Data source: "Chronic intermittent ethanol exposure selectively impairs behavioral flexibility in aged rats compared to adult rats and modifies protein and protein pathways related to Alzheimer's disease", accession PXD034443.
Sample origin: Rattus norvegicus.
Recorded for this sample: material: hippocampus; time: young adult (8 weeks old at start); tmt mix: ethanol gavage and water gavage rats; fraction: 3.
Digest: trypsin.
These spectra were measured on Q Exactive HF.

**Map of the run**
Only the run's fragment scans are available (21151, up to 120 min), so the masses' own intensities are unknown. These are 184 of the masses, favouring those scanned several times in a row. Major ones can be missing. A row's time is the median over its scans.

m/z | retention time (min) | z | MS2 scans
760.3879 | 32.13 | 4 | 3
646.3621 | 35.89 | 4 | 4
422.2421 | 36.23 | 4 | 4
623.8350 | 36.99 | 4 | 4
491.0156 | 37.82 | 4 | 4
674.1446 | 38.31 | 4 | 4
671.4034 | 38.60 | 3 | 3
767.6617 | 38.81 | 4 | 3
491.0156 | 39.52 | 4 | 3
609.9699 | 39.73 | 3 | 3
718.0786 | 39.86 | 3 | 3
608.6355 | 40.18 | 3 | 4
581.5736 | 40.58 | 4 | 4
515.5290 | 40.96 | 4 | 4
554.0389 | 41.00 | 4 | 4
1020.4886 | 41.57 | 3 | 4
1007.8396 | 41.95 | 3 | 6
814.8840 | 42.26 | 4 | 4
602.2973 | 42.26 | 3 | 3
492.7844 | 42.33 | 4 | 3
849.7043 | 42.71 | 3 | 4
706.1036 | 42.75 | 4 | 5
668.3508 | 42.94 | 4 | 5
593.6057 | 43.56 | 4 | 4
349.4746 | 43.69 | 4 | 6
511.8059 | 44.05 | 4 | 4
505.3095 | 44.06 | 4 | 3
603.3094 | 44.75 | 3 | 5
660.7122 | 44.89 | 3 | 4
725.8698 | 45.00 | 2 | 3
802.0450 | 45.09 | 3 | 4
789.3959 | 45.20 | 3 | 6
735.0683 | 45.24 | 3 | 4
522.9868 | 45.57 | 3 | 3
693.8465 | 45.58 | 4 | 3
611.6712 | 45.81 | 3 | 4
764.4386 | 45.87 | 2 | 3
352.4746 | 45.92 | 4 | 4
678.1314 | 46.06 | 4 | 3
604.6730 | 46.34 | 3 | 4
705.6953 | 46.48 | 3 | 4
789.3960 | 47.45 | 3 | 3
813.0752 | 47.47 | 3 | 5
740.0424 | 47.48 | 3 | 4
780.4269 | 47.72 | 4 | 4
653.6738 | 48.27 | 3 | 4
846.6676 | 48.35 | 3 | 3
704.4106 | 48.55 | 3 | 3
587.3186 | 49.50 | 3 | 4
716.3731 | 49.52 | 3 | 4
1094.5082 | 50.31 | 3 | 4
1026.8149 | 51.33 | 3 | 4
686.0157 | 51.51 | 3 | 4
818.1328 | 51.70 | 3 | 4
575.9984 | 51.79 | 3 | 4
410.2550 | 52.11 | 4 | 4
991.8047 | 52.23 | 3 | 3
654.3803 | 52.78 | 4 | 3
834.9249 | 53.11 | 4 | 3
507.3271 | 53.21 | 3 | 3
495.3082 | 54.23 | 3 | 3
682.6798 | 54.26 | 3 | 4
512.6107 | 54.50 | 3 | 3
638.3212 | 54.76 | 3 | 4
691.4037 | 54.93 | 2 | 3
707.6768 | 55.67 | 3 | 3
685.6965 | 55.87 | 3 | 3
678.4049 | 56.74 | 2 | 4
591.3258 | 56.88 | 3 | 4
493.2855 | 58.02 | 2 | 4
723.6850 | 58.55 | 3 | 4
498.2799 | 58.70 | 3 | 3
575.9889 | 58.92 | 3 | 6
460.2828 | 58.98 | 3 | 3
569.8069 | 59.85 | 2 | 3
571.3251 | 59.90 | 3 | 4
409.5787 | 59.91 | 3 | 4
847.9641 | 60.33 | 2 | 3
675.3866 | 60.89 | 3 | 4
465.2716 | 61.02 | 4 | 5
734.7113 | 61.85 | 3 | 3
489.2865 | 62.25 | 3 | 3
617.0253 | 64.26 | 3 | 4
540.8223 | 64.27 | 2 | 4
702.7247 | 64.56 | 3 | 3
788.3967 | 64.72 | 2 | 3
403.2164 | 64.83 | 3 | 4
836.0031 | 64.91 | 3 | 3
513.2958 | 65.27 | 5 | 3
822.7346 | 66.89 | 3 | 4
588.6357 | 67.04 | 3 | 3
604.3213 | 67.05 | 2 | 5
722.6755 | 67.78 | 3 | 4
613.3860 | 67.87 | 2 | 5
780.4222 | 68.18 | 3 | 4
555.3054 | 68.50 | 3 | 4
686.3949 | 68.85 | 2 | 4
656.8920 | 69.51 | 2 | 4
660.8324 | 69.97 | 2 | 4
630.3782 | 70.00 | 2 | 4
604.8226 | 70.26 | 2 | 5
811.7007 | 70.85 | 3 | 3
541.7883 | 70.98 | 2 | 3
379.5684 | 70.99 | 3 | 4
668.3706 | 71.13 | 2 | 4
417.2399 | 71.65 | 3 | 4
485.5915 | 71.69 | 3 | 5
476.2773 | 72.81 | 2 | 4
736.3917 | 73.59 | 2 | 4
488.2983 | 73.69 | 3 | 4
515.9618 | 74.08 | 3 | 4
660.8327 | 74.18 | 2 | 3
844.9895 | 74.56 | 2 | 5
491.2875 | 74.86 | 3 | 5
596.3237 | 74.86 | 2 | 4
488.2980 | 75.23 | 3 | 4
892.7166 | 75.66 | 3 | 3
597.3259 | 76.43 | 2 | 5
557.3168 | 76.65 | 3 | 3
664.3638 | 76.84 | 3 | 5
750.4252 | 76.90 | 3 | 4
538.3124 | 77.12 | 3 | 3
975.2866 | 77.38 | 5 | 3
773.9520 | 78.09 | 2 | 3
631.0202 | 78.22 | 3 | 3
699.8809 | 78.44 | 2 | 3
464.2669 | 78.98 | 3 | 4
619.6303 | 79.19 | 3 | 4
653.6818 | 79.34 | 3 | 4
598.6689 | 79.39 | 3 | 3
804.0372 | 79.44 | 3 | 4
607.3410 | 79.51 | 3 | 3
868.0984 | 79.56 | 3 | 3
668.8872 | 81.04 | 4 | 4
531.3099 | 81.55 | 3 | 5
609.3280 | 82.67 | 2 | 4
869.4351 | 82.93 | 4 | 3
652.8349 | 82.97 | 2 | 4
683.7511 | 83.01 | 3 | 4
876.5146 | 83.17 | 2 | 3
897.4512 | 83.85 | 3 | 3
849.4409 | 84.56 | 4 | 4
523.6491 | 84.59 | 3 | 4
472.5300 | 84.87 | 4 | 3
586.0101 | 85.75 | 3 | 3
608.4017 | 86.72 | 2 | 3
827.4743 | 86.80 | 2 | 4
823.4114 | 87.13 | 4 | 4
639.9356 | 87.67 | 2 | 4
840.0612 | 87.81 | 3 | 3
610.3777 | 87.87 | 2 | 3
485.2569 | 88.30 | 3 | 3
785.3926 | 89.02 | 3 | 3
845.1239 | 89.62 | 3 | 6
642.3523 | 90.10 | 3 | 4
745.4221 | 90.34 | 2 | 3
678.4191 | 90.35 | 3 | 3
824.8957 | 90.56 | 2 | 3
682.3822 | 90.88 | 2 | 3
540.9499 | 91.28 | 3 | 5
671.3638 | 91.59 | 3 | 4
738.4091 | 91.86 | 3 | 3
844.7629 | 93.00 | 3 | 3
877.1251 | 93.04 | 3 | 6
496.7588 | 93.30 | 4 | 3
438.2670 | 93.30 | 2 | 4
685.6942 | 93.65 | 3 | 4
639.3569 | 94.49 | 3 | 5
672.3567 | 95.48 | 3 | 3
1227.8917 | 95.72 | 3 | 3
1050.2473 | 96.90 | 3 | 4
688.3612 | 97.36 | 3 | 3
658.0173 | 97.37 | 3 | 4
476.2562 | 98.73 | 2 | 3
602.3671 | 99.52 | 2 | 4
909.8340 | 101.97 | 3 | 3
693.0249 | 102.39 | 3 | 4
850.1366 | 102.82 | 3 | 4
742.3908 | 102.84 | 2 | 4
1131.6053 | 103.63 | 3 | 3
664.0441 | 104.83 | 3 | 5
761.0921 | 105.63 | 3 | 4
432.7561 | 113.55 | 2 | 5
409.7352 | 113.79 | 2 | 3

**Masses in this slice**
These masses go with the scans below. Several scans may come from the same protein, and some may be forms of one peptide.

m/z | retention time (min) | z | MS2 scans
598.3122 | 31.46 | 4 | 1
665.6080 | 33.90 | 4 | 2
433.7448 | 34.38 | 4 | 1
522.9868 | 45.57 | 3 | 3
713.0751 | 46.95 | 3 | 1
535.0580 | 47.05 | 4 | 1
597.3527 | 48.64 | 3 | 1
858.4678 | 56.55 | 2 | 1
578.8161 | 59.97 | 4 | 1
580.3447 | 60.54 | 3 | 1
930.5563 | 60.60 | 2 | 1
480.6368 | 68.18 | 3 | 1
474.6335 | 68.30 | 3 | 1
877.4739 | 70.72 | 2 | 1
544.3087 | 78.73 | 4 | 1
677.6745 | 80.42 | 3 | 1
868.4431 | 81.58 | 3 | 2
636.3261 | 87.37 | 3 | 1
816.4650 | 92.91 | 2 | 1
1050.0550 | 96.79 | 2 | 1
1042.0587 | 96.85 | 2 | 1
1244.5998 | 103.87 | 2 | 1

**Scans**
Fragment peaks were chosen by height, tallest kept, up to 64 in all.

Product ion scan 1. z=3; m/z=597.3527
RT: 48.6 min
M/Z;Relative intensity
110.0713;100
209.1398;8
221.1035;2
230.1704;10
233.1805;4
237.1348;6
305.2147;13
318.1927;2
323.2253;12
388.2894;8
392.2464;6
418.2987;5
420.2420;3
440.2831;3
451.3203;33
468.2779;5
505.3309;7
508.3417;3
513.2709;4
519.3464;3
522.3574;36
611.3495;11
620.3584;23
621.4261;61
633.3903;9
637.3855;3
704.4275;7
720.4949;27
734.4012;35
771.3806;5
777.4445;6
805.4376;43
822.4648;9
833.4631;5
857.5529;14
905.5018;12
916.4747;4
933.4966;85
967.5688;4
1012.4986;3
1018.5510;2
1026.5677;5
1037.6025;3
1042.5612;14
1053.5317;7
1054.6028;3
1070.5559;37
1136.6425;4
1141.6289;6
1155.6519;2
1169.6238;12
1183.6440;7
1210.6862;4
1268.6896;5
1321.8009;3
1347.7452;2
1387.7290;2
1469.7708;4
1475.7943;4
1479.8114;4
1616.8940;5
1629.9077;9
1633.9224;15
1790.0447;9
Rank 1: (+304.21)-SLDNAQHVVAK(+304.21) (confidence 0.99)
Protein: 5-phosphohydroxy-L-lysine phospho-lyase (Phykpl, A0A8J8XD81)
Labelled peaks:
| m/z | ion |
|---|---|
| 451.3203 | y1 |
| 522.3574 | y2 |
| 621.4261 | y3 |
| 720.4949 | y4 |
| 857.5529 | y5 |
| 392.2464 | b1 |
| 505.3309 | b2 |
| 620.3584 | b3 |
| 734.4012 | b4 |
| 805.4376 | b5 |
| 933.4966 | b6 |
| 1070.5559 | b7 |
| 1169.6238 | b8 |
| 1268.6896 | b9 |
| 916.4747 | b6-17 |
| 1053.5317 | b7-17 |
| 777.4445 | a5 |
| 905.5018 | a6 |
| 1042.5612 | a7 |
| 1141.6289 | a8 |
| 1790.0447 | prec |
| 209.1398 | int HV-28 |
| 237.1348 | int HV |
| 110.0713 | imm H |
| 305.2147 | intact tag |

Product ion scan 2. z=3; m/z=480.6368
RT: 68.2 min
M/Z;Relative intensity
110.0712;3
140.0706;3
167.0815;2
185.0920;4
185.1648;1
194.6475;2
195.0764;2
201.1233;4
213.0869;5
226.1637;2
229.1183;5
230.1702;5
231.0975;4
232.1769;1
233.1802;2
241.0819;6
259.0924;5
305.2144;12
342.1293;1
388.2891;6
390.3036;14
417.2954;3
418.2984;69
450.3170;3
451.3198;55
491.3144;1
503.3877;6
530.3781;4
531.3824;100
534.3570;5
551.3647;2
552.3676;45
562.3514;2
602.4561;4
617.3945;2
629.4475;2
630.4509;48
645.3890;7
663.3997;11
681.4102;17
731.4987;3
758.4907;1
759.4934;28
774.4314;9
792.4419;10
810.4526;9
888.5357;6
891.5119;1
Rank 1: (+304.21)-IIVEETK(+304.21) (confidence 0.99)
Protein: Rho guanine nucleotide exchange factor 7 (Arhgef7, O55043)
Labelled peaks:
| m/z | ion |
|---|---|
| 451.3198 | y1 |
| 226.1637 | y1^2 |
| 552.3676 | y2 |
| 681.4102 | y3 |
| 810.4526 | y4 |
| 418.2984 | b1 |
| 531.3824 | b2 |
| 630.4509 | b3 |
| 759.4934 | b4 |
| 888.5357 | b5 |
| 534.3570 | y2-18 |
| 663.3997 | y3-18 |
| 792.4419 | y4-18 |
| 891.5119 | y5-18 |
| 390.3036 | a1 |
| 503.3877 | a2 |
| 602.4561 | a3 |
| 731.4987 | a4 |
| 201.1233 | int VE-28 |
| 213.0869 | int ET-18 |
| 229.1183 | int VE |
| 231.0975 | int ET |
| 241.0819 | int EE-18 |
| 259.0924 | int EE |
| 305.2144 | intact tag |

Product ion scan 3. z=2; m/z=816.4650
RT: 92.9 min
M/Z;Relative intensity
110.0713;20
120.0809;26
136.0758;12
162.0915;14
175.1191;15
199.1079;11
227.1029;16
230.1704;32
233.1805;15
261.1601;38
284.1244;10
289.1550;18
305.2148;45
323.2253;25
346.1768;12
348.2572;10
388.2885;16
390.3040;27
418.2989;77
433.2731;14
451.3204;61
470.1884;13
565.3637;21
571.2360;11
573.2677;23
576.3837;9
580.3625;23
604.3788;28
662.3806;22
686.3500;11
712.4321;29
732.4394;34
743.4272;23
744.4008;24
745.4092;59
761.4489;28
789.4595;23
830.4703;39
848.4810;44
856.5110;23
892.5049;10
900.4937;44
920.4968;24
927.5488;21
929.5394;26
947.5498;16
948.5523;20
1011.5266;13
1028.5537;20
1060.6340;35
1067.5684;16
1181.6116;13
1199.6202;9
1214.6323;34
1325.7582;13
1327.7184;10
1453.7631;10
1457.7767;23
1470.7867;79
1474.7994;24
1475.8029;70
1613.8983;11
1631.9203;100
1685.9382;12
Rank 1: (+304.21)-LWQGMFNK(+304.21) (confidence 0.99)
Protein: WD repeat and FYVE domain-containing protein 3 (Wdfy3, A0A8I6A7K7)
Labelled peaks:
| m/z | ion |
|---|---|
| 451.3204 | y1 |
| 565.3637 | y2 |
| 712.4321 | y3 |
| 900.4937 | y5 |
| 1028.5537 | y6 |
| 1214.6323 | y7 |
| 418.2989 | b1 |
| 604.3788 | b2 |
| 732.4394 | b3 |
| 789.4595 | b4 |
| 920.4968 | b5 |
| 1067.5684 | b6 |
| 1181.6116 | b7 |
| 1011.5266 | y6-17 |
| 390.3040 | a1 |
| 576.3837 | a2 |
| 892.5049 | a5 |
| 1631.9203 | prec |
| 120.0809 | imm F |
| 305.2148 | intact tag |

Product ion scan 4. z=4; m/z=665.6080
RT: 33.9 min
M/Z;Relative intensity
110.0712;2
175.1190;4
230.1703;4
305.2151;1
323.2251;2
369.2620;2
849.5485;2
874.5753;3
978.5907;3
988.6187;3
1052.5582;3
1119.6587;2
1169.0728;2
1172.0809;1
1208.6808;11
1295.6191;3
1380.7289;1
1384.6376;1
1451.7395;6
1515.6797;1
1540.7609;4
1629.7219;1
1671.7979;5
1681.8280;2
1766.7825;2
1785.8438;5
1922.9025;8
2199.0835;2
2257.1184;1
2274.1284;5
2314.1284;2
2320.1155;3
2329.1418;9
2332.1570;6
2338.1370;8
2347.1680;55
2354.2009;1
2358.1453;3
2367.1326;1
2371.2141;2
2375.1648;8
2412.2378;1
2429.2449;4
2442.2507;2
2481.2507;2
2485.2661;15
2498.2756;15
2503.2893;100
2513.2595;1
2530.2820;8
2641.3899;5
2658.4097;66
Rank 1: (+304.21)-K(+304.21)HNMC(+57.02)GDTEEEK(+304.21)IR (confidence 0.99)
Protein: Glutathione S-transferase Mu 5 (Gstm5, Q9Z1B2)
Labelled peaks:
| m/z | ion |
|---|---|
| 175.1190 | y1 |
| 849.5485 | y4 |
| 978.5907 | y5 |
| 1208.6808 | y7 |
| 1380.7289 | y9 |
| 1540.7609 | y10 |
| 1671.7979 | y11 |
| 1785.8438 | y12 |
| 1922.9025 | y13 |
| 369.2620 | b1^2 |
| 874.5753 | b2 |
| 988.6187 | b3 |
| 1119.6587 | b4 |
| 1451.7395 | b7 |
| 1681.8280 | b9 |
| 2354.2009 | b12-18 |
| 110.0712 | imm H |
| 305.2151 | intact tag |

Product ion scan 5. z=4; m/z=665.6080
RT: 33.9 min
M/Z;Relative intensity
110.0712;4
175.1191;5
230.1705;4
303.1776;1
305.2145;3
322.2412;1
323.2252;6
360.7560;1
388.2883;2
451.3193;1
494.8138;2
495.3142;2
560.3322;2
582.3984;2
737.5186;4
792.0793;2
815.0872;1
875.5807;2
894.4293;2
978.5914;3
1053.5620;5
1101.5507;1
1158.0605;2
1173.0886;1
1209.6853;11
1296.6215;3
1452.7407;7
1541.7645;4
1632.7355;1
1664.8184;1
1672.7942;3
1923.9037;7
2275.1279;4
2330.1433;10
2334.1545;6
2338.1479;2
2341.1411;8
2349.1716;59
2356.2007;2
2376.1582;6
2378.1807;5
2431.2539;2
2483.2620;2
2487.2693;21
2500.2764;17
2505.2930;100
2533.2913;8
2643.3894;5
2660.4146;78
Rank 1: (+304.21)-K(+304.21)HNMC(+57.02)GDTEEEK(+304.21)IR (confidence 0.90)
Protein: Glutathione S-transferase Mu 5 (Gstm5, Q9Z1B2)
Labelled peaks:
| m/z | ion |
|---|---|
| 175.1191 | y1 |
| 360.7560 | y3^2 |
| 978.5914 | y5 |
| 737.5186 | b1 |
| 494.8138 | b3^2 |
| 560.3322 | b4^2 |
| 110.0712 | imm H |
| 305.2145 | intact tag |
| 495.3142 | b3^2+i |

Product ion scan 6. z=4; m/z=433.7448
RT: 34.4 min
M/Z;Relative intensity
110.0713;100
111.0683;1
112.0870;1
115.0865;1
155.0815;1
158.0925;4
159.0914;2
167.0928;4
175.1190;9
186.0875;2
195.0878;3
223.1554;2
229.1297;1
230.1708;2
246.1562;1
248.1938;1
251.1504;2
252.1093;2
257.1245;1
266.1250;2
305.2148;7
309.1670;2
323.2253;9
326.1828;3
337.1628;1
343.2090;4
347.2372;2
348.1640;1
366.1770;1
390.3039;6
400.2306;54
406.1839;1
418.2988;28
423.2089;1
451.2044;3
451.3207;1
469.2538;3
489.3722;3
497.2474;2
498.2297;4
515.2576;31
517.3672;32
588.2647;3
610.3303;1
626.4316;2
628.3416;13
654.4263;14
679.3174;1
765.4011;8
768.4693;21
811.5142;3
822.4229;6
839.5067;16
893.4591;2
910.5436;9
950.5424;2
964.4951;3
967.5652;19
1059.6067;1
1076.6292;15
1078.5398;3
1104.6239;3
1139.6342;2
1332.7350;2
Rank 1: (+304.21)-LVHNAAGHLN(+0.98)GPAR (confidence 0.99)
Protein: WD repeat and FYVE domain-containing protein 3 (Wdfy3, A0A8I6A7K7)
Labelled peaks:
| m/z | ion |
|---|---|
| 175.1190 | y1 |
| 246.1562 | y2 |
| 343.2090 | y3 |
| 400.2306 | y4 |
| 515.2576 | y5 |
| 628.3416 | y6 |
| 765.4011 | y7 |
| 822.4229 | y8 |
| 893.4591 | y9 |
| 964.4951 | y10 |
| 1078.5398 | y11 |
| 418.2988 | b1 |
| 517.3672 | b2 |
| 654.4263 | b3 |
| 768.4693 | b4 |
| 839.5067 | b5 |
| 910.5436 | b6 |
| 967.5652 | b7 |
| 1104.6239 | b8 |
| 1332.7350 | b10 |
| 158.0925 | y1-17 |
| 229.1297 | y2-17 |
| 326.1828 | y3-17 |
| 498.2297 | y5-17 |
| 950.5424 | b7-17 |
| 390.3039 | a1 |
| 489.3722 | a2 |
| 626.4316 | a3 |
| 811.5142 | a5 |
| 1076.6292 | a8 |
| 155.0815 | int GP |
| 167.0928 | int GH-28 |
| 186.0875 | int NA |
| 195.0878 | int GH |
| 223.1554 | int HL-28 |
| 251.1504 | int HL |
| 252.1093 | int HN |
| 257.1245 | int NAA |
| 266.1250 | int AGH |
| 337.1628 | int AAGH |
| 366.1770 | int HLN(+0.98) |
| 110.0713 | imm H |
| 112.0870 | imm R-17 |
| 305.2148 | intact tag |

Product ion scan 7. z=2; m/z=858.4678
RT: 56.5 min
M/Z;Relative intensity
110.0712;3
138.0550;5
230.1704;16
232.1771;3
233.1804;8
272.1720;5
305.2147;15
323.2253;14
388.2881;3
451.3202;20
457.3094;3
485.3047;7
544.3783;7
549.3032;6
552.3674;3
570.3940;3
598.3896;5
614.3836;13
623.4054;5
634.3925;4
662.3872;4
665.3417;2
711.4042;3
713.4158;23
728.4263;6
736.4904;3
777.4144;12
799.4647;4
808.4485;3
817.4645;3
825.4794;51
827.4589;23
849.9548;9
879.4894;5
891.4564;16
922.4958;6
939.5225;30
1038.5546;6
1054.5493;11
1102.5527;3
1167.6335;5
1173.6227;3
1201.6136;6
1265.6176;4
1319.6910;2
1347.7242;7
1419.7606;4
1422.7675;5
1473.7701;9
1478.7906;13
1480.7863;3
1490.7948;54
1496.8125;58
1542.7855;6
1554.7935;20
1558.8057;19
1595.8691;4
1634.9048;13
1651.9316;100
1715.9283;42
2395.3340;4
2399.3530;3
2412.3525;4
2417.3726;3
Rank 1: (+304.21)-PM(+15.99)IDNPNYK(+304.21) (confidence 0.90) / (+304.21)-P(+15.99)MIDNPNYK(+304.21) (confidence 0.05)
Protein: Calnexin (Canx, P35565)
Labelled peaks (top candidate):
| m/z | ion |
|---|---|
| 451.3202 | y1 |
| 614.3836 | y2 |
| 728.4263 | y3 |
| 825.4794 | y4 |
| 939.5225 | y5 |
| 1054.5493 | y6 |
| 1167.6335 | y7 |
| 549.3032 | b2 |
| 662.3872 | b3 |
| 777.4144 | b4 |
| 891.4564 | b5 |
| 1102.5527 | b7 |
| 1265.6176 | b8 |
| 711.4042 | y3-17 |
| 808.4485 | y4-17 |
| 922.4958 | y5-17 |
| 485.3047 | b2-64 |
| 598.3896 | b3-64 |
| 713.4158 | b4-64 |
| 827.4589 | b5-64 |
| 1038.5546 | b7-64 |
| 1201.6136 | b8-64 |
| 634.3925 | a3 |
| 849.9548 | prec-17^2 |
| 1715.9283 | prec |
| 305.2147 | intact tag |

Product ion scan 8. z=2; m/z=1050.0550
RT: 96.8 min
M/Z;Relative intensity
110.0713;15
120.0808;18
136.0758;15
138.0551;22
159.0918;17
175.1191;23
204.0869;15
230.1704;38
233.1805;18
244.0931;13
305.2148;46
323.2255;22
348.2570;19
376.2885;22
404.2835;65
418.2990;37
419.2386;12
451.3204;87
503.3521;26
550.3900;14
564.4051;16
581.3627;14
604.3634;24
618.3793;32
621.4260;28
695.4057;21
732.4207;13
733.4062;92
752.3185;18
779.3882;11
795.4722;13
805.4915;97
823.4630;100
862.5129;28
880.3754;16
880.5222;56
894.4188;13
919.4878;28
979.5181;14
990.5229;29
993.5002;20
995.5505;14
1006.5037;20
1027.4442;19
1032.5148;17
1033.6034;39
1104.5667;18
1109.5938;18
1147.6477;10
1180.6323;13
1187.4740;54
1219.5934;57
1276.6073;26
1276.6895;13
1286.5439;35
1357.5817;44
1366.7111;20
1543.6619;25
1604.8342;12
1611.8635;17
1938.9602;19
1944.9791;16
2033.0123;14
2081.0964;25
Rank 1: (+304.21)-VVDDWANDGW(+15.99)GLK(+304.21) (confidence 0.90)
Protein: Calnexin (Canx, P35565)
Labelled peaks:
| m/z | ion |
|---|---|
| 451.3204 | y1 |
| 564.4051 | y2 |
| 621.4260 | y3 |
| 880.5222 | y5 |
| 995.5505 | y6 |
| 1109.5938 | y7 |
| 1180.6323 | y8 |
| 1366.7111 | y9 |
| 404.2835 | b1 |
| 503.3521 | b2 |
| 618.3793 | b3 |
| 733.4062 | b4 |
| 919.4878 | b5 |
| 990.5229 | b6 |
| 1104.5667 | b7 |
| 1219.5934 | b8 |
| 1276.6073 | b9 |
| 805.4915 | y4-18 |
| 376.2885 | a1 |
| 159.0918 | imm W |
| 305.2148 | intact tag |

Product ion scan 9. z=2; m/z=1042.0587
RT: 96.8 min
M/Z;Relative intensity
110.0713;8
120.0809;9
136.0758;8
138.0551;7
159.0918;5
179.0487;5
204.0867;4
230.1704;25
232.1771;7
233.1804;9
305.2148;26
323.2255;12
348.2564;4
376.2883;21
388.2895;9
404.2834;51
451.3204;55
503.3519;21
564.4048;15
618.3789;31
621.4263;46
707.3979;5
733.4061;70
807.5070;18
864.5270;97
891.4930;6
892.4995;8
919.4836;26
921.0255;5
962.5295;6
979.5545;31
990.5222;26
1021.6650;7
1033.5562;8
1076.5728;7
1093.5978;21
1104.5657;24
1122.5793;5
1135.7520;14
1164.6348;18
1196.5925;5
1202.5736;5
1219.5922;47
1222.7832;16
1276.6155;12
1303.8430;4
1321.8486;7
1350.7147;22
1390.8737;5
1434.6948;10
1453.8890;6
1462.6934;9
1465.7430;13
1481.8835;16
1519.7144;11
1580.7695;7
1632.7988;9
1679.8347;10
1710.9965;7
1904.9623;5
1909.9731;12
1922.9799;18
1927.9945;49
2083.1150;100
Relative to scan 8, the neutral mass is about 15.99 Da lighter. The peaks in common include that scan's b5, b6, b7, b8, b9, y1, y2 and y3. Shifted by that mass: that scan's y5 to 864.5270, y6 to 979.5545, y7 to 1093.5978, y8 to 1164.6348, y9 to 1350.7147.
Rank 1: (+304.21)-VVDDWANDGWGLK(+304.21) (confidence 0.99)
Protein: Calnexin (Canx, P35565)
Labelled peaks:
| m/z | ion |
|---|---|
| 451.3204 | y1 |
| 564.4048 | y2 |
| 621.4263 | y3 |
| 807.5070 | y4 |
| 864.5270 | y5 |
| 979.5545 | y6 |
| 1093.5978 | y7 |
| 1164.6348 | y8 |
| 1350.7147 | y9 |
| 1465.7430 | y10 |
| 1580.7695 | y11 |
| 1679.8347 | y12 |
| 404.2834 | b1 |
| 503.3519 | b2 |
| 618.3789 | b3 |
| 733.4061 | b4 |
| 919.4836 | b5 |
| 990.5222 | b6 |
| 1104.5657 | b7 |
| 1219.5922 | b8 |
| 1276.6155 | b9 |
| 1462.6934 | b10 |
| 1519.7144 | b11 |
| 1632.7988 | b12 |
| 962.5295 | y6-17 |
| 1076.5728 | y7-17 |
| 1202.5736 | b8-17 |
| 376.2883 | a1 |
| 891.4930 | a5 |
| 1434.6948 | a10 |
| 1033.5562 | prec-17^2 |
| 2083.1150 | prec |
| 159.0918 | imm W |
| 305.2148 | intact tag |

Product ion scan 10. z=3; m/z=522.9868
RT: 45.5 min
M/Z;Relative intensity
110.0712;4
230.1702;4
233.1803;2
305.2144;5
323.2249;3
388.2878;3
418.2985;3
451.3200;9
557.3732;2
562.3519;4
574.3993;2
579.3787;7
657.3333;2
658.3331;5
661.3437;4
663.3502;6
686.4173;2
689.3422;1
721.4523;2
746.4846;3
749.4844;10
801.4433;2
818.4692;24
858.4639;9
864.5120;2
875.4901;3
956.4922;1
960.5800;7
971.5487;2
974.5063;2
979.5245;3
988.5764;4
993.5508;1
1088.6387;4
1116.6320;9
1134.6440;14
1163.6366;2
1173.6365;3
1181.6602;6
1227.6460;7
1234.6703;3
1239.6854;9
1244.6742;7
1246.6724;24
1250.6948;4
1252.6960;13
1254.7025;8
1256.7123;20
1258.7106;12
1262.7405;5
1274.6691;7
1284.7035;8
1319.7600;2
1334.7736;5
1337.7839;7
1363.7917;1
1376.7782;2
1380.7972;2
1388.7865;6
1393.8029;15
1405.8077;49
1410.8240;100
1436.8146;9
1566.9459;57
Rank 1: (+304.21)-LREDGIQK(+304.21) (confidence 0.99)
Protein: AH receptor-interacting protein (Aip, Q5FWY5)
Labelled peaks:
| m/z | ion |
|---|---|
| 451.3200 | y1 |
| 579.3787 | y2 |
| 749.4844 | y4 |
| 864.5120 | y5 |
| 993.5508 | y6 |
| 418.2985 | b1 |
| 574.3993 | b2 |
| 818.4692 | b4 |
| 875.4901 | b5 |
| 988.5764 | b6 |
| 1116.6320 | b7 |
| 562.3519 | y2-17 |
| 557.3732 | b2-17 |
| 686.4173 | b3-17 |
| 801.4433 | b4-17 |
| 858.4639 | b5-17 |
| 971.5487 | b6-17 |
| 960.5800 | a6 |
| 1088.6387 | a7 |
| 1566.9459 | prec |
| 305.2144 | intact tag |

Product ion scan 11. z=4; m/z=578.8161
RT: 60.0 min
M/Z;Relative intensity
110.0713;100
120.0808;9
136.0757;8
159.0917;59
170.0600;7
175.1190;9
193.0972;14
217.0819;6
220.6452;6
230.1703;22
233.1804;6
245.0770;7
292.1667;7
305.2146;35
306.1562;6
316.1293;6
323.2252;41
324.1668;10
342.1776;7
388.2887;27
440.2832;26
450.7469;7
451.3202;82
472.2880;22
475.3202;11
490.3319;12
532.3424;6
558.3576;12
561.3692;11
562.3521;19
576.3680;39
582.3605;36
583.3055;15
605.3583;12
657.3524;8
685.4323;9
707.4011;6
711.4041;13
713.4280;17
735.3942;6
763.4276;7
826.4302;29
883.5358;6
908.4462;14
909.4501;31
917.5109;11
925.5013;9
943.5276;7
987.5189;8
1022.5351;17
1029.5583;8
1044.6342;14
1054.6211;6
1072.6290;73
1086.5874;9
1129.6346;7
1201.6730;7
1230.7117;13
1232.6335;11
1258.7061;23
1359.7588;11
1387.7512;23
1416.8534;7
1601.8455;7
Rank 1: (+304.21)-YDGK(+304.21)WEVDEMK(+304.21) (confidence 0.99)
Protein: Calnexin (Canx, P35565)
Labelled peaks:
| m/z | ion |
|---|---|
| 451.3202 | y1 |
| 582.3605 | y2 |
| 711.4041 | y3 |
| 826.4302 | y4 |
| 925.5013 | y5 |
| 583.3055 | b2 |
| 1072.6290 | b4 |
| 1258.7061 | b5 |
| 1387.7512 | b6 |
| 1601.8455 | b8 |
| 1054.6211 | b4-18 |
| 735.3942 | b7-17^2 |
| 440.2832 | a1 |
| 1044.6342 | a4 |
| 1230.7117 | a5 |
| 1359.7588 | a6 |
| 605.3583 | int DGK(+304.21) |
| 136.0757 | imm Y |
| 159.0917 | imm W |
| 305.2146 | intact tag |
Looks chimeric with: (+304.21)-GITHIGYTDLPSR (3+, m/z 578.65): y1 175.1190, y4 472.2880, b2 475.3202, b3 576.3680, b4 713.4280, b6 883.5358, y8 908.4462

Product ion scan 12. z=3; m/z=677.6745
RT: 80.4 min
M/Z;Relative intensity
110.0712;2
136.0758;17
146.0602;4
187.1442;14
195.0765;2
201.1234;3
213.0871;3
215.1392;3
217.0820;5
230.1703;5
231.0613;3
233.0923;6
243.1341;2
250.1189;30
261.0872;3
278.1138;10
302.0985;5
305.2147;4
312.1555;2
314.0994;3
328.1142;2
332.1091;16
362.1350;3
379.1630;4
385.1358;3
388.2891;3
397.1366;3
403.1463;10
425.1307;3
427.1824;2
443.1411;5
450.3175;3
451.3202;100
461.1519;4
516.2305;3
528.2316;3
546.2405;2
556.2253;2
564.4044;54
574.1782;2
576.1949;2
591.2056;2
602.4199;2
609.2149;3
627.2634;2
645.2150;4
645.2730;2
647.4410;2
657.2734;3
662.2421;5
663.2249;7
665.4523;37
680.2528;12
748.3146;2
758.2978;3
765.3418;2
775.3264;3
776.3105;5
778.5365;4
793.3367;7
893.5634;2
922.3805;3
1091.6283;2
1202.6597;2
Rank 1: NYTDDAIETDDLTIK(+304.21) (confidence 0.99)
Protein: Proteasome subunit alpha type-7 (Psma7, P48004)
Labelled peaks:
| m/z | ion |
|---|---|
| 451.3202 | y1 |
| 564.4044 | y2 |
| 665.4523 | y3 |
| 778.5365 | y4 |
| 893.5634 | y5 |
| 278.1138 | b2 |
| 379.1630 | b3 |
| 609.2149 | b5 |
| 680.2528 | b6 |
| 793.3367 | b7 |
| 922.3805 | b8 |
| 647.4410 | y3-18 |
| 1091.6283 | y7-18 |
| 261.0872 | b2-17 |
| 362.1350 | b3-17 |
| 591.2056 | b5-18 |
| 662.2421 | b6-18 |
| 663.2249 | b6-17 |
| 775.3264 | b7-18 |
| 776.3105 | b7-17 |
| 250.1189 | a2 |
| 765.3418 | a7 |
| 187.1442 | int LT-28 |
| 215.1392 | int LT |
| 217.0820 | int TD |
| 231.0613 | int DD |
| 243.1341 | int IE |
| 302.0985 | int DDA |
| 314.0994 | int TDD-18 |
| 332.1091 | int TDD |
| 403.1463 | int TDDA |
| 461.1519 | int ETDD |
| 136.0758 | imm Y |
| 305.2147 | intact tag |

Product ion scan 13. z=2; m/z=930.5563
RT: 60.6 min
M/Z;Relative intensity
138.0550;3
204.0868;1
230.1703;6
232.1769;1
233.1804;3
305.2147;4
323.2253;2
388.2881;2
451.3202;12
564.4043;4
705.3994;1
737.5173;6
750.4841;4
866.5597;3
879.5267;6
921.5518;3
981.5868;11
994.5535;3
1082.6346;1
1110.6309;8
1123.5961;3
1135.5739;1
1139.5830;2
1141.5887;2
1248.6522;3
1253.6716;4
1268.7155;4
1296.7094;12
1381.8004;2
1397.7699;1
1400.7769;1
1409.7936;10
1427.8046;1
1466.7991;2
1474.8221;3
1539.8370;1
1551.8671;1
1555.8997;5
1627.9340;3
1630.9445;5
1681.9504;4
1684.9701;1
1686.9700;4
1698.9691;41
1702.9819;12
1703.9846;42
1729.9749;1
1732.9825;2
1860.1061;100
Rank 1: (+304.21)-K(+304.21)EDEWIK(+304.21) (confidence 0.99)
Protein: Ubiquitin carboxyl-terminal hydrolase (Usp14, Q5U2N2)
Labelled peaks:
| m/z | ion |
|---|---|
| 451.3202 | y1 |
| 564.4043 | y2 |
| 750.4841 | y3 |
| 879.5267 | y4 |
| 994.5535 | y5 |
| 1123.5961 | y6 |
| 737.5173 | b1 |
| 866.5597 | b2 |
| 981.5868 | b3 |
| 1110.6309 | b4 |
| 1296.7094 | b5 |
| 1409.7936 | b6 |
| 705.3994 | b6^2 |
| 1082.6346 | a4 |
| 1268.7155 | a5 |
| 1381.8004 | a6 |
| 921.5518 | prec-18^2 |
| 1860.1061 | prec |
| 305.2147 | intact tag |

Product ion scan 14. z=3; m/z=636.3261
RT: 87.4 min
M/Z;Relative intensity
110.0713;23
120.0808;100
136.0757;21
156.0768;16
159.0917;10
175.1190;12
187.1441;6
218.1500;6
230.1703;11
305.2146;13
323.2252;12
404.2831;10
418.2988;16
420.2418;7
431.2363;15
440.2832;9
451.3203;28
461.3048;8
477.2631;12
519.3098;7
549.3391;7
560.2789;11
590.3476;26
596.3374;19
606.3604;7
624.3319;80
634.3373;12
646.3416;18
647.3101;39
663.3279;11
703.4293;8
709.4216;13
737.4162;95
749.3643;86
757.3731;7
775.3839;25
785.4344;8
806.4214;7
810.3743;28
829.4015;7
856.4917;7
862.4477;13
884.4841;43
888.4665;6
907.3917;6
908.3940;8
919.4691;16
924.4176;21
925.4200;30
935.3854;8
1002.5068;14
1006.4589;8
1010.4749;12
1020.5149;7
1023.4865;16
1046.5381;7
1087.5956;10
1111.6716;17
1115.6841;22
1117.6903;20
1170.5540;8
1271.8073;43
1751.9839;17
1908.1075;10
Rank 1: (+304.21)-DGFIFVNYSEGQAR (confidence 0.99)
Protein: WD repeat and FYVE domain-containing protein 3 (Wdfy3, A0A8I6A7K7)
Labelled peaks:
| m/z | ion |
|---|---|
| 175.1190 | y1 |
| 431.2363 | y4 |
| 560.2789 | y5 |
| 647.3101 | y6 |
| 810.3743 | y7 |
| 924.4176 | y8 |
| 1023.4865 | y9 |
| 1170.5540 | y10 |
| 420.2418 | b1 |
| 477.2631 | b2 |
| 624.3319 | b3 |
| 737.4162 | b4 |
| 884.4841 | b5 |
| 907.3917 | y8-17 |
| 1006.4589 | y9-17 |
| 596.3374 | a3 |
| 709.4216 | a4 |
| 856.4917 | a5 |
| 120.0808 | imm F |
| 136.0757 | imm Y |
| 305.2146 | intact tag |

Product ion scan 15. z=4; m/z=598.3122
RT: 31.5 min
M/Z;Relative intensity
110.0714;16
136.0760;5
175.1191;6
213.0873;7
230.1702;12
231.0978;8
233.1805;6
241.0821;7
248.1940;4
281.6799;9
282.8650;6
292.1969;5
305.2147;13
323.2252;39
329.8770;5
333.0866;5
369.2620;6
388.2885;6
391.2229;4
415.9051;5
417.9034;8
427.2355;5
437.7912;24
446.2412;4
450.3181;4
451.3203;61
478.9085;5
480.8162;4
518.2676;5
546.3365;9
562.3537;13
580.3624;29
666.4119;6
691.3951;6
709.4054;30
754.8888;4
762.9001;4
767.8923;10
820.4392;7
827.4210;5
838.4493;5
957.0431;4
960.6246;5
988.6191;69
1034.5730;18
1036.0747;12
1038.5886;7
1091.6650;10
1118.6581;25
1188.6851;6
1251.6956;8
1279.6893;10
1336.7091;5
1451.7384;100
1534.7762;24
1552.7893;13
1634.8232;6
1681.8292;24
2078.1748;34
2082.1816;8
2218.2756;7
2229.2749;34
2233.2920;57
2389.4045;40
Compared with scan 4, this peptide measures about 269.18 Da lighter. Recurring here: scan 4's b1^2, b3, b7 and b9. Shifted by that mass: that scan's y4 to 580.3624 (y2 here), y5 to 709.4054 (y3 here).
Rank 1: (+304.21)-K(+304.21)HNMC(+57.02)GDTEEEK(+304.21) (confidence 0.99)
Protein: Glutathione S-transferase Mu 5 (Gstm5, Q9Z1B2)
Labelled peaks:
| m/z | ion |
|---|---|
| 451.3203 | y1 |
| 580.3624 | y2 |
| 709.4054 | y3 |
| 838.4493 | y4 |
| 369.2620 | b1^2 |
| 437.7912 | b2^2 |
| 292.1969 | b2^3 |
| 988.6191 | b3 |
| 1279.6893 | b5 |
| 427.2355 | b5^3 |
| 1336.7091 | b6 |
| 446.2412 | b6^3 |
| 1451.7384 | b7 |
| 1552.7893 | b8 |
| 518.2676 | b8^3 |
| 1681.8292 | b9 |
| 562.3537 | y2-18 |
| 281.6799 | y2-18^2 |
| 691.3951 | y3-18 |
| 820.4392 | y4-18 |
| 1534.7762 | b8-18 |
| 767.8923 | b8-18^2 |
| 960.6246 | a3 |
| 1251.6956 | a5 |
| 213.0873 | int TE-18 |
| 231.0978 | int TE |
| 333.0866 | int C(+57.02)GD |
| 110.0714 | imm H |
| 305.2147 | intact tag |

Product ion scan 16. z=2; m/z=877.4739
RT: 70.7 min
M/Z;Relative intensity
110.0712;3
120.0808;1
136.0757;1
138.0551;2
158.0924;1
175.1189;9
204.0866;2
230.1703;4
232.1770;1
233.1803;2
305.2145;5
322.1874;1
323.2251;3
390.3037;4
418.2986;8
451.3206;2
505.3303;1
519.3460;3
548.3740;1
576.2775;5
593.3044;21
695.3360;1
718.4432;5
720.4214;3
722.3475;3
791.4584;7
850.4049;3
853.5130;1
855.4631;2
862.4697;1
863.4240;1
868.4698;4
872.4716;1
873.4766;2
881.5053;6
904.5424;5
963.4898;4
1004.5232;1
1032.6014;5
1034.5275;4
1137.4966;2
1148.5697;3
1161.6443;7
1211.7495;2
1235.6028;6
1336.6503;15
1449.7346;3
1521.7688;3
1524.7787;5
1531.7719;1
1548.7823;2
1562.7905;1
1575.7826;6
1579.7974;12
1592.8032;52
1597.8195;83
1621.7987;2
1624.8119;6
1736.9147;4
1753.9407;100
Rank 1: (+304.21)-LTSNALQEPSSFR (confidence 0.99)
Protein: 3'-5' RNA helicase YTHDC2 (Ythdc2, A0A8I5ZKH1)
Labelled peaks:
| m/z | ion |
|---|---|
| 175.1189 | y1 |
| 322.1874 | y2 |
| 593.3044 | y5 |
| 722.3475 | y6 |
| 850.4049 | y7 |
| 963.4898 | y8 |
| 1034.5275 | y9 |
| 1148.5697 | y10 |
| 1235.6028 | y11 |
| 1336.6503 | y12 |
| 418.2986 | b1 |
| 519.3460 | b2 |
| 720.4214 | b4 |
| 791.4584 | b5 |
| 904.5424 | b6 |
| 1032.6014 | b7 |
| 1161.6443 | b8 |
| 158.0924 | y1-17 |
| 576.2775 | y5-17 |
| 1562.7905 | b12-17 |
| 390.3037 | a1 |
| 868.4698 | prec-18^2 |
| 1753.9407 | prec |
| 120.0808 | imm F |
| 305.2145 | intact tag |

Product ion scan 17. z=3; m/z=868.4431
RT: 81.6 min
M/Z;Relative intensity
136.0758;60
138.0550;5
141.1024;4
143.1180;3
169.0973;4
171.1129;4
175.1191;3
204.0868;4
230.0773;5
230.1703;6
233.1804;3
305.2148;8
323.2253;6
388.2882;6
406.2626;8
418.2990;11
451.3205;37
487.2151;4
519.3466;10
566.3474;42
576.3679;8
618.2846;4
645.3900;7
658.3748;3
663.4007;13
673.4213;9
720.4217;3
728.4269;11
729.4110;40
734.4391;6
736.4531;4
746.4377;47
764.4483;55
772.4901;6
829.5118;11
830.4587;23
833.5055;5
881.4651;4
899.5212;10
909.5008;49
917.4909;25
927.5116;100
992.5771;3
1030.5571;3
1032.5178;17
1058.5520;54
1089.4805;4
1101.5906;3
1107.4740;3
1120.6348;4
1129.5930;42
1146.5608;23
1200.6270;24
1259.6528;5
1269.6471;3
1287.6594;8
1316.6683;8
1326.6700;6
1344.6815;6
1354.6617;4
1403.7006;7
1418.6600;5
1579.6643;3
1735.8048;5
Rank 1: (+304.21)-TIGSTYMAASGLNDSTYDK(+304.21) (confidence 0.99)
Protein: Adenylate cyclase type 5 (Adcy5, Q04400)
Labelled peaks:
| m/z | ion |
|---|---|
| 451.3205 | y1 |
| 566.3474 | y2 |
| 729.4110 | y3 |
| 830.4587 | y4 |
| 917.4909 | y5 |
| 1032.5178 | y6 |
| 1146.5608 | y7 |
| 1259.6528 | y8 |
| 1316.6683 | y9 |
| 1403.7006 | y10 |
| 406.2626 | b1 |
| 519.3466 | b2 |
| 576.3679 | b3 |
| 663.4007 | b4 |
| 764.4483 | b5 |
| 927.5116 | b6 |
| 1058.5520 | b7 |
| 1129.5930 | b8 |
| 1200.6270 | b9 |
| 1287.6594 | b10 |
| 1344.6815 | b11 |
| 645.3900 | b4-18 |
| 746.4377 | b5-18 |
| 909.5008 | b6-18 |
| 1269.6471 | b10-18 |
| 1326.6700 | b11-18 |
| 736.4531 | a5 |
| 899.5212 | a6 |
| 1030.5571 | a7 |
| 1101.5906 | a8 |
| 143.1180 | int IG-28 |
| 171.1129 | int IG |
| 230.0773 | int ND |
| 136.0758 | imm Y |
| 305.2148 | intact tag |

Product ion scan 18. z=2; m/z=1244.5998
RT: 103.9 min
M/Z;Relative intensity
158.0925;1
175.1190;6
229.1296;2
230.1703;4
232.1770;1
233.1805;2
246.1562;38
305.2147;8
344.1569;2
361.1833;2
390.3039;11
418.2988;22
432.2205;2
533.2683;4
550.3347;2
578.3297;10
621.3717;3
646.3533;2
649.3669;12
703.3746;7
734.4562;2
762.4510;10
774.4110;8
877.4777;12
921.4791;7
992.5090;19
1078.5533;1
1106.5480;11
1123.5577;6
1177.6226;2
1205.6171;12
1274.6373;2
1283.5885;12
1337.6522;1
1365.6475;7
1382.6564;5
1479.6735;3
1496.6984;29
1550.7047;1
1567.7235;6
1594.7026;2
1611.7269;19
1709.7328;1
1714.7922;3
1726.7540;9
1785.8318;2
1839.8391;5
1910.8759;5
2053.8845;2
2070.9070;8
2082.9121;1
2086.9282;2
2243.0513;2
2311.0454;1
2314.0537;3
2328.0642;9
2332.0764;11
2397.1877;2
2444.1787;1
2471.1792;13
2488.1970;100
Rank 1: (+304.21)-IC(+57.02)ALDDNVC(+57.02)MAFAGLTADAR (confidence 0.99)
Protein: a variant or close relative of Proteasome subunit alpha type-7 (Psma7, P48004)
Labelled peaks:
| m/z | ion |
|---|---|
| 175.1190 | y1 |
| 246.1562 | y2 |
| 361.1833 | y3 |
| 432.2205 | y4 |
| 533.2683 | y5 |
| 646.3533 | y6 |
| 703.3746 | y7 |
| 774.4110 | y8 |
| 921.4791 | y9 |
| 1123.5577 | y11 |
| 1283.5885 | y12 |
| 1382.6564 | y13 |
| 1611.7269 | y15 |
| 1726.7540 | y16 |
| 1839.8391 | y17 |
| 1910.8759 | y18 |
| 2070.9070 | y19 |
| 418.2988 | b1 |
| 578.3297 | b2 |
| 649.3669 | b3 |
| 762.4510 | b4 |
| 877.4777 | b5 |
| 992.5090 | b6 |
| 1106.5480 | b7 |
| 1205.6171 | b8 |
| 1365.6475 | b9 |
| 1496.6984 | b10 |
| 1567.7235 | b11 |
| 1714.7922 | b12 |
| 1785.8318 | b13 |
| 2243.0513 | b18 |
| 158.0925 | y1-17 |
| 229.1296 | y2-17 |
| 344.1569 | y3-17 |
| 1594.7026 | y15-17 |
| 1709.7328 | y16-17 |
| 2053.8845 | y19-17 |
| 1479.6735 | b10-17 |
| 1550.7047 | b11-17 |
| 390.3039 | a1 |
| 550.3347 | a2 |
| 621.3717 | a3 |
| 734.4562 | a4 |
| 1078.5533 | a7 |
| 1177.6226 | a8 |
| 1337.6522 | a9 |
| 2488.1970 | prec |
| 305.2147 | intact tag |

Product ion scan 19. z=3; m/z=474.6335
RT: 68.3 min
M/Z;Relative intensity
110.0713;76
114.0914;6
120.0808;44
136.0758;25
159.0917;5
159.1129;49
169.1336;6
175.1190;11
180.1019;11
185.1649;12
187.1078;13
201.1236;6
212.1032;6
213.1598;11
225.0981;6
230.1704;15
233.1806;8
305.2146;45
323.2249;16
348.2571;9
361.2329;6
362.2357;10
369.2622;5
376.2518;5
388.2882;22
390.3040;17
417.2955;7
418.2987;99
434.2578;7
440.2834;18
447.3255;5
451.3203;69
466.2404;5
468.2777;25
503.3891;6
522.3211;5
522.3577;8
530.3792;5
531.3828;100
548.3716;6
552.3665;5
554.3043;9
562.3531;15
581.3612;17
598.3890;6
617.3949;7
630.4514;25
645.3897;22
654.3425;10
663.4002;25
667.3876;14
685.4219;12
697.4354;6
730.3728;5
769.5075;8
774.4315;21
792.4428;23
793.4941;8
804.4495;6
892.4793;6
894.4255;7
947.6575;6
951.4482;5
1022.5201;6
Relative to scan 2, this peptide measures about 18.01 Da lighter. Recurring here: that scan's b1, b2, b3, y1 and y2. Moved by the same mass: scan 2's y3 to 663.4002, y4 to 792.4428.
Rank 1: (+304.21)-IIVEE(-18.01)TK(+304.21) (confidence 0.80) / (+304.21)-IIVEET(-18.01)K(+304.21) (confidence 0.05)
Protein: Rho guanine nucleotide exchange factor 7 (Arhgef7, O55043)
Labelled peaks (top candidate):
| m/z | ion |
|---|---|
| 451.3203 | y1 |
| 552.3665 | y2 |
| 663.4002 | y3 |
| 792.4428 | y4 |
| 418.2987 | b1 |
| 531.3828 | b2 |
| 630.4514 | b3 |
| 645.3897 | y3-18 |
| 774.4315 | y4-18 |
| 390.3040 | a1 |
| 503.3891 | a2 |
| 305.2146 | intact tag |

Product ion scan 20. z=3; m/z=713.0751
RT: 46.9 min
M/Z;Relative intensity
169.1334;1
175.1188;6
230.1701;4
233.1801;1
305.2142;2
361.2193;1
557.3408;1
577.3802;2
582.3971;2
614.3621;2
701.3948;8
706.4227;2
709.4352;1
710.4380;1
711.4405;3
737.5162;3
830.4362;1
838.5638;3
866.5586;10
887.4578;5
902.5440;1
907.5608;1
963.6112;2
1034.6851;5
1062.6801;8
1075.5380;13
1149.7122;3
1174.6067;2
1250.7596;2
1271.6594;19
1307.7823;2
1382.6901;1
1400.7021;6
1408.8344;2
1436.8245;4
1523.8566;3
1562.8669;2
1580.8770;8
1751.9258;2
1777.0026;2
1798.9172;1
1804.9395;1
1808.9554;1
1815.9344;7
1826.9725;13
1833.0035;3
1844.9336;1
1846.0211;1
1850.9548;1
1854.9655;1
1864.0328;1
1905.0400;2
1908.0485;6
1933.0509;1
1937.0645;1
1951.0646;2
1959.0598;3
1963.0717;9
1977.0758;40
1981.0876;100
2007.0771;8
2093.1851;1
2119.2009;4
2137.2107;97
Rank 1: (+304.21)-K(+304.21)EPVSTGESGPVSVR (confidence 0.99)
Protein: G protein-regulated inducer of neurite outgrowth 1 (Gprin1, A0A8I6AJM0)
Labelled peaks:
| m/z | ion |
|---|---|
| 175.1188 | y1 |
| 361.2193 | y3 |
| 557.3408 | y5 |
| 614.3621 | y6 |
| 701.3948 | y7 |
| 830.4362 | y8 |
| 887.4578 | y9 |
| 1075.5380 | y11 |
| 1174.6067 | y12 |
| 1271.6594 | y13 |
| 1400.7021 | y14 |
| 737.5162 | b1 |
| 866.5586 | b2 |
| 963.6112 | b3 |
| 1062.6801 | b4 |
| 1149.7122 | b5 |
| 1250.7596 | b6 |
| 1307.7823 | b7 |
| 1436.8245 | b8 |
| 1523.8566 | b9 |
| 1580.8770 | b10 |
| 1777.0026 | b12 |
| 1864.0328 | b13 |
| 1382.6901 | y14-18 |
| 1562.8669 | b10-18 |
| 1846.0211 | b13-18 |
| 838.5638 | a2 |
| 1034.6851 | a4 |
| 1408.8344 | a8 |
| 2137.2107 | prec |
| 305.2142 | intact tag |

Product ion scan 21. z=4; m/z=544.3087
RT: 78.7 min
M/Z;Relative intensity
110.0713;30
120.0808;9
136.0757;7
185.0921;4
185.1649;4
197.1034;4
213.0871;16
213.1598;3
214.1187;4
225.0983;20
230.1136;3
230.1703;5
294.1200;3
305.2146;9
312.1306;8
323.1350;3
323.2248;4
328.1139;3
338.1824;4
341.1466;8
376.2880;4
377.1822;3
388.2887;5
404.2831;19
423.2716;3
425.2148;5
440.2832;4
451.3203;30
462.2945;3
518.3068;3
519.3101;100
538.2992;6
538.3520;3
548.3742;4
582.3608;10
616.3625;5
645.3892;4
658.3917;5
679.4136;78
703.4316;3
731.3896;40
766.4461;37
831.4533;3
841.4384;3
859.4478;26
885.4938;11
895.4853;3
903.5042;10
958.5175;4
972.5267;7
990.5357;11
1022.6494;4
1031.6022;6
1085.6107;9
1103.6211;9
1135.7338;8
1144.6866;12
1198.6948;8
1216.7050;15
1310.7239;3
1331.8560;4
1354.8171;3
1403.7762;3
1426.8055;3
Rank 1: (+304.21)-VDPDQVILSHSPMK(+304.21) (confidence 0.99)
Protein: Haloacid dehalogenase like hydrolase domain containing 5 (Hdhd5, D3ZQB6)
Labelled peaks:
| m/z | ion |
|---|---|
| 451.3203 | y1 |
| 582.3608 | y2 |
| 679.4136 | y3 |
| 766.4461 | y4 |
| 903.5042 | y5 |
| 990.5357 | y6 |
| 1103.6211 | y7 |
| 1216.7050 | y8 |
| 658.3917 | y9^2 |
| 404.2831 | b1 |
| 519.3101 | b2 |
| 616.3625 | b3 |
| 731.3896 | b4 |
| 859.4478 | b5 |
| 958.5175 | b6 |
| 885.4938 | y5-18 |
| 972.5267 | y6-18 |
| 1085.6107 | y7-18 |
| 1198.6948 | y8-18 |
| 1426.8055 | y10-17 |
| 841.4384 | b5-18 |
| 376.2880 | a1 |
| 831.4533 | a5 |
| 185.0921 | int SP |
| 185.1649 | int VI-28 |
| 197.1034 | int SH-28 |
| 213.0871 | int DP |
| 213.1598 | int VI |
| 225.0983 | int SH |
| 294.1200 | int SHS-18 |
| 312.1306 | int SHS |
| 328.1139 | int DPD |
| 338.1824 | int LSH |
| 341.1466 | int PDQ |
| 425.2148 | int LSHS |
| 110.0713 | imm H |
| 305.2146 | intact tag |

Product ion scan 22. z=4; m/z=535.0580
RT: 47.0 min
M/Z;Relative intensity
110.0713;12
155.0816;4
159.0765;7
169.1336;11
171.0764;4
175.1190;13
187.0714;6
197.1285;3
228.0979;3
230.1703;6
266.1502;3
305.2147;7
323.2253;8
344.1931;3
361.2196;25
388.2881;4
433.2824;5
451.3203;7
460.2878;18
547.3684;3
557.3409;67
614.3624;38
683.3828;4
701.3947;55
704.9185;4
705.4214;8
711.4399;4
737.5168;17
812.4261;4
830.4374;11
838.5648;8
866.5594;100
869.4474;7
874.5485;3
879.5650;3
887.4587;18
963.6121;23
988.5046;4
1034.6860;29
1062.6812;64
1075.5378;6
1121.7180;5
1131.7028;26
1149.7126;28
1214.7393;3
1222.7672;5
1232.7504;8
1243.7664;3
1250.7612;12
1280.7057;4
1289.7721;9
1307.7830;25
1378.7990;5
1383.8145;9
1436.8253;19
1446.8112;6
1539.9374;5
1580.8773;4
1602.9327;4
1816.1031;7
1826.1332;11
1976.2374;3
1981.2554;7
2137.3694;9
The same neutral mass as scan 20, at another charge and at about the same time. Shared peaks include scan 20's y1, y3, y5, y6, y7, y8, y9 and y11.
Rank 1: (+304.21)-K(+304.21)EPVSTGESGPVSVR (confidence 0.99)
Protein: G protein-regulated inducer of neurite outgrowth 1 (Gprin1, A0A8I6AJM0)
Labelled peaks:
| m/z | ion |
|---|---|
| 175.1190 | y1 |
| 361.2196 | y3 |
| 460.2878 | y4 |
| 557.3409 | y5 |
| 614.3624 | y6 |
| 701.3947 | y7 |
| 830.4374 | y8 |
| 887.4587 | y9 |
| 988.5046 | y10 |
| 1075.5378 | y11 |
| 737.5168 | b1 |
| 866.5594 | b2 |
| 963.6121 | b3 |
| 1062.6812 | b4 |
| 1149.7126 | b5 |
| 1250.7612 | b6 |
| 1307.7830 | b7 |
| 1436.8253 | b8 |
| 1580.8773 | b10 |
| 344.1931 | y3-17 |
| 683.3828 | y7-18 |
| 812.4261 | y8-18 |
| 869.4474 | y9-18 |
| 1131.7028 | b5-18 |
| 1232.7504 | b6-18 |
| 1289.7721 | b7-18 |
| 838.5648 | a2 |
| 1034.6860 | a4 |
| 1121.7180 | a5 |
| 1222.7672 | a6 |
| 155.0816 | int GP |
| 159.0765 | int TG |
| 169.1336 | int PV-28 |
| 187.0714 | int GE |
| 197.1285 | int PV |
| 305.2147 | intact tag |

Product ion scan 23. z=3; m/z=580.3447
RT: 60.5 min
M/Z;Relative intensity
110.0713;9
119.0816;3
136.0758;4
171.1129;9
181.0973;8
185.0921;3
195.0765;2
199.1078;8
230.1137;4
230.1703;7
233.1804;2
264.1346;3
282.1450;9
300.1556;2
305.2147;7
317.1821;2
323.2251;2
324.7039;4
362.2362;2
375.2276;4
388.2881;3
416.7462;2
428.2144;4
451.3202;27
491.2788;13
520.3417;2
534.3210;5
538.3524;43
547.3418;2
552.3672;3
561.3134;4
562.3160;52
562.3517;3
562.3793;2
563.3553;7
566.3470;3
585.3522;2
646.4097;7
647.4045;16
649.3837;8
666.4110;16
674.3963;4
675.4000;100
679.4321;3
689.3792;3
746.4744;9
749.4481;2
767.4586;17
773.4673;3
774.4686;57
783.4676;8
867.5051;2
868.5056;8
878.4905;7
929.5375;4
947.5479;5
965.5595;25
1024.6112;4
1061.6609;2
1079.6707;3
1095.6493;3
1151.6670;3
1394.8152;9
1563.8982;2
Rank 1: (+304.21)-GEALVPTTQSK(+304.21) (confidence 0.99)
Protein: WD repeat and FYVE domain-containing protein 3 (Wdfy3, A0A8I6A7K7)
Labelled peaks:
| m/z | ion |
|---|---|
| 451.3202 | y1 |
| 538.3524 | y2 |
| 666.4110 | y3 |
| 767.4586 | y4 |
| 868.5056 | y5 |
| 965.5595 | y6 |
| 362.2362 | b1 |
| 491.2788 | b2 |
| 562.3160 | b3 |
| 675.4000 | b4 |
| 774.4686 | b5 |
| 520.3417 | y2-18 |
| 649.3837 | y3-17 |
| 324.7039 | y3-18^2 |
| 749.4481 | y4-18 |
| 375.2276 | y4-18^2 |
| 947.5479 | y6-18 |
| 534.3210 | a3 |
| 647.4045 | a4 |
| 746.4744 | a5 |
| 171.1129 | int PT-28 |
| 181.0973 | int PT-18 |
| 199.1078 | int PT |
| 230.1137 | int TQ |
| 282.1450 | int PTT-18 |
| 300.1556 | int PTT |
| 428.2144 | int PTTQ |
| 305.2147 | intact tag |

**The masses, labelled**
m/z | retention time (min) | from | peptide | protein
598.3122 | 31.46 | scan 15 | (+304.21)-K(+304.21)HNMC(+57.02)GDTEEEK(+304.21) | Gstm5
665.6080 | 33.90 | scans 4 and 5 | (+304.21)-K(+304.21)HNMC(+57.02)GDTEEEK(+304.21)IR | Gstm5
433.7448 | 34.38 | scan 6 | (+304.21)-LVHNAAGHLN(+0.98)GPAR | Wdfy3
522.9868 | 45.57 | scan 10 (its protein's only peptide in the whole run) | (+304.21)-LREDGIQK(+304.21) | Aip (rests on one peptide)
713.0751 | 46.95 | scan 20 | (+304.21)-K(+304.21)EPVSTGESGPVSVR | Gprin1
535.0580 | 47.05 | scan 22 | (+304.21)-K(+304.21)EPVSTGESGPVSVR | Gprin1
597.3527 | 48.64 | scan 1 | (+304.21)-SLDNAQHVVAK(+304.21) | Phykpl
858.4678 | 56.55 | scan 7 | (+304.21)-PM(+15.99)IDNPNYK(+304.21) (site uncertain) | Canx
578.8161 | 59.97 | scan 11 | (+304.21)-YDGK(+304.21)WEVDEMK(+304.21) | Canx
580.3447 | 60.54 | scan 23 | (+304.21)-GEALVPTTQSK(+304.21) | Wdfy3
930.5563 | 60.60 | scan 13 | (+304.21)-K(+304.21)EDEWIK(+304.21) | Usp14
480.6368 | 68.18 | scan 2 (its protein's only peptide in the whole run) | (+304.21)-IIVEETK(+304.21) | Arhgef7 (rests on one peptide)
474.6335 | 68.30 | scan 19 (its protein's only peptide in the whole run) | (+304.21)-IIVEE(-18.01)TK(+304.21) (site uncertain) | Arhgef7 (rests on one peptide)
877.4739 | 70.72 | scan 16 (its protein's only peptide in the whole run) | (+304.21)-LTSNALQEPSSFR | Ythdc2 (rests on one peptide)
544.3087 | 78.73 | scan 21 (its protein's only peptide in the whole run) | (+304.21)-VDPDQVILSHSPMK(+304.21) | Hdhd5 (rests on one peptide)
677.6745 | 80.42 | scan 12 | NYTDDAIETDDLTIK(+304.21) | Psma7
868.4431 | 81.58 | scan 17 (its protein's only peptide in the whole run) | (+304.21)-TIGSTYMAASGLNDSTYDK(+304.21) | Adcy5 (rests on one peptide)
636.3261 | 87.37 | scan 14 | (+304.21)-DGFIFVNYSEGQAR | Wdfy3
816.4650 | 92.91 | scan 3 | (+304.21)-LWQGMFNK(+304.21) | Wdfy3
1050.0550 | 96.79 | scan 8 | (+304.21)-VVDDWANDGW(+15.99)GLK(+304.21) | Canx
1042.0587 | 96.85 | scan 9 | (+304.21)-VVDDWANDGWGLK(+304.21) | Canx
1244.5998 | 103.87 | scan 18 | (+304.21)-IC(+57.02)ALDDNVC(+57.02)MAFAGLTADAR | a variant or close relative of Psma7

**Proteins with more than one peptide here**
- Scans 3, 6, 14 and 23: 4 peptides of WD repeat and FYVE domain-containing protein 3 (Wdfy3, A0A8I6A7K7). These scans cover residues 1368-1381, 2056-2063, 2262-2272 and 3345-3358 of its 3525 residues.
- Scans 4, 5 and 15: 2 peptides of Glutathione S-transferase Mu 5 (Gstm5, Q9Z1B2). These scans cover residues 87-100 of its 225 residues.
- Scans 7, 8, 9 and 11: 3 peptides of Calnexin (Canx, P35565). These scans cover residues 101-111, 373-381 and 447-459 of its 591 residues.
- Scans 12 and 18: 2 peptides of Proteasome subunit alpha type-7 (Psma7, P48004) or of its close relatives.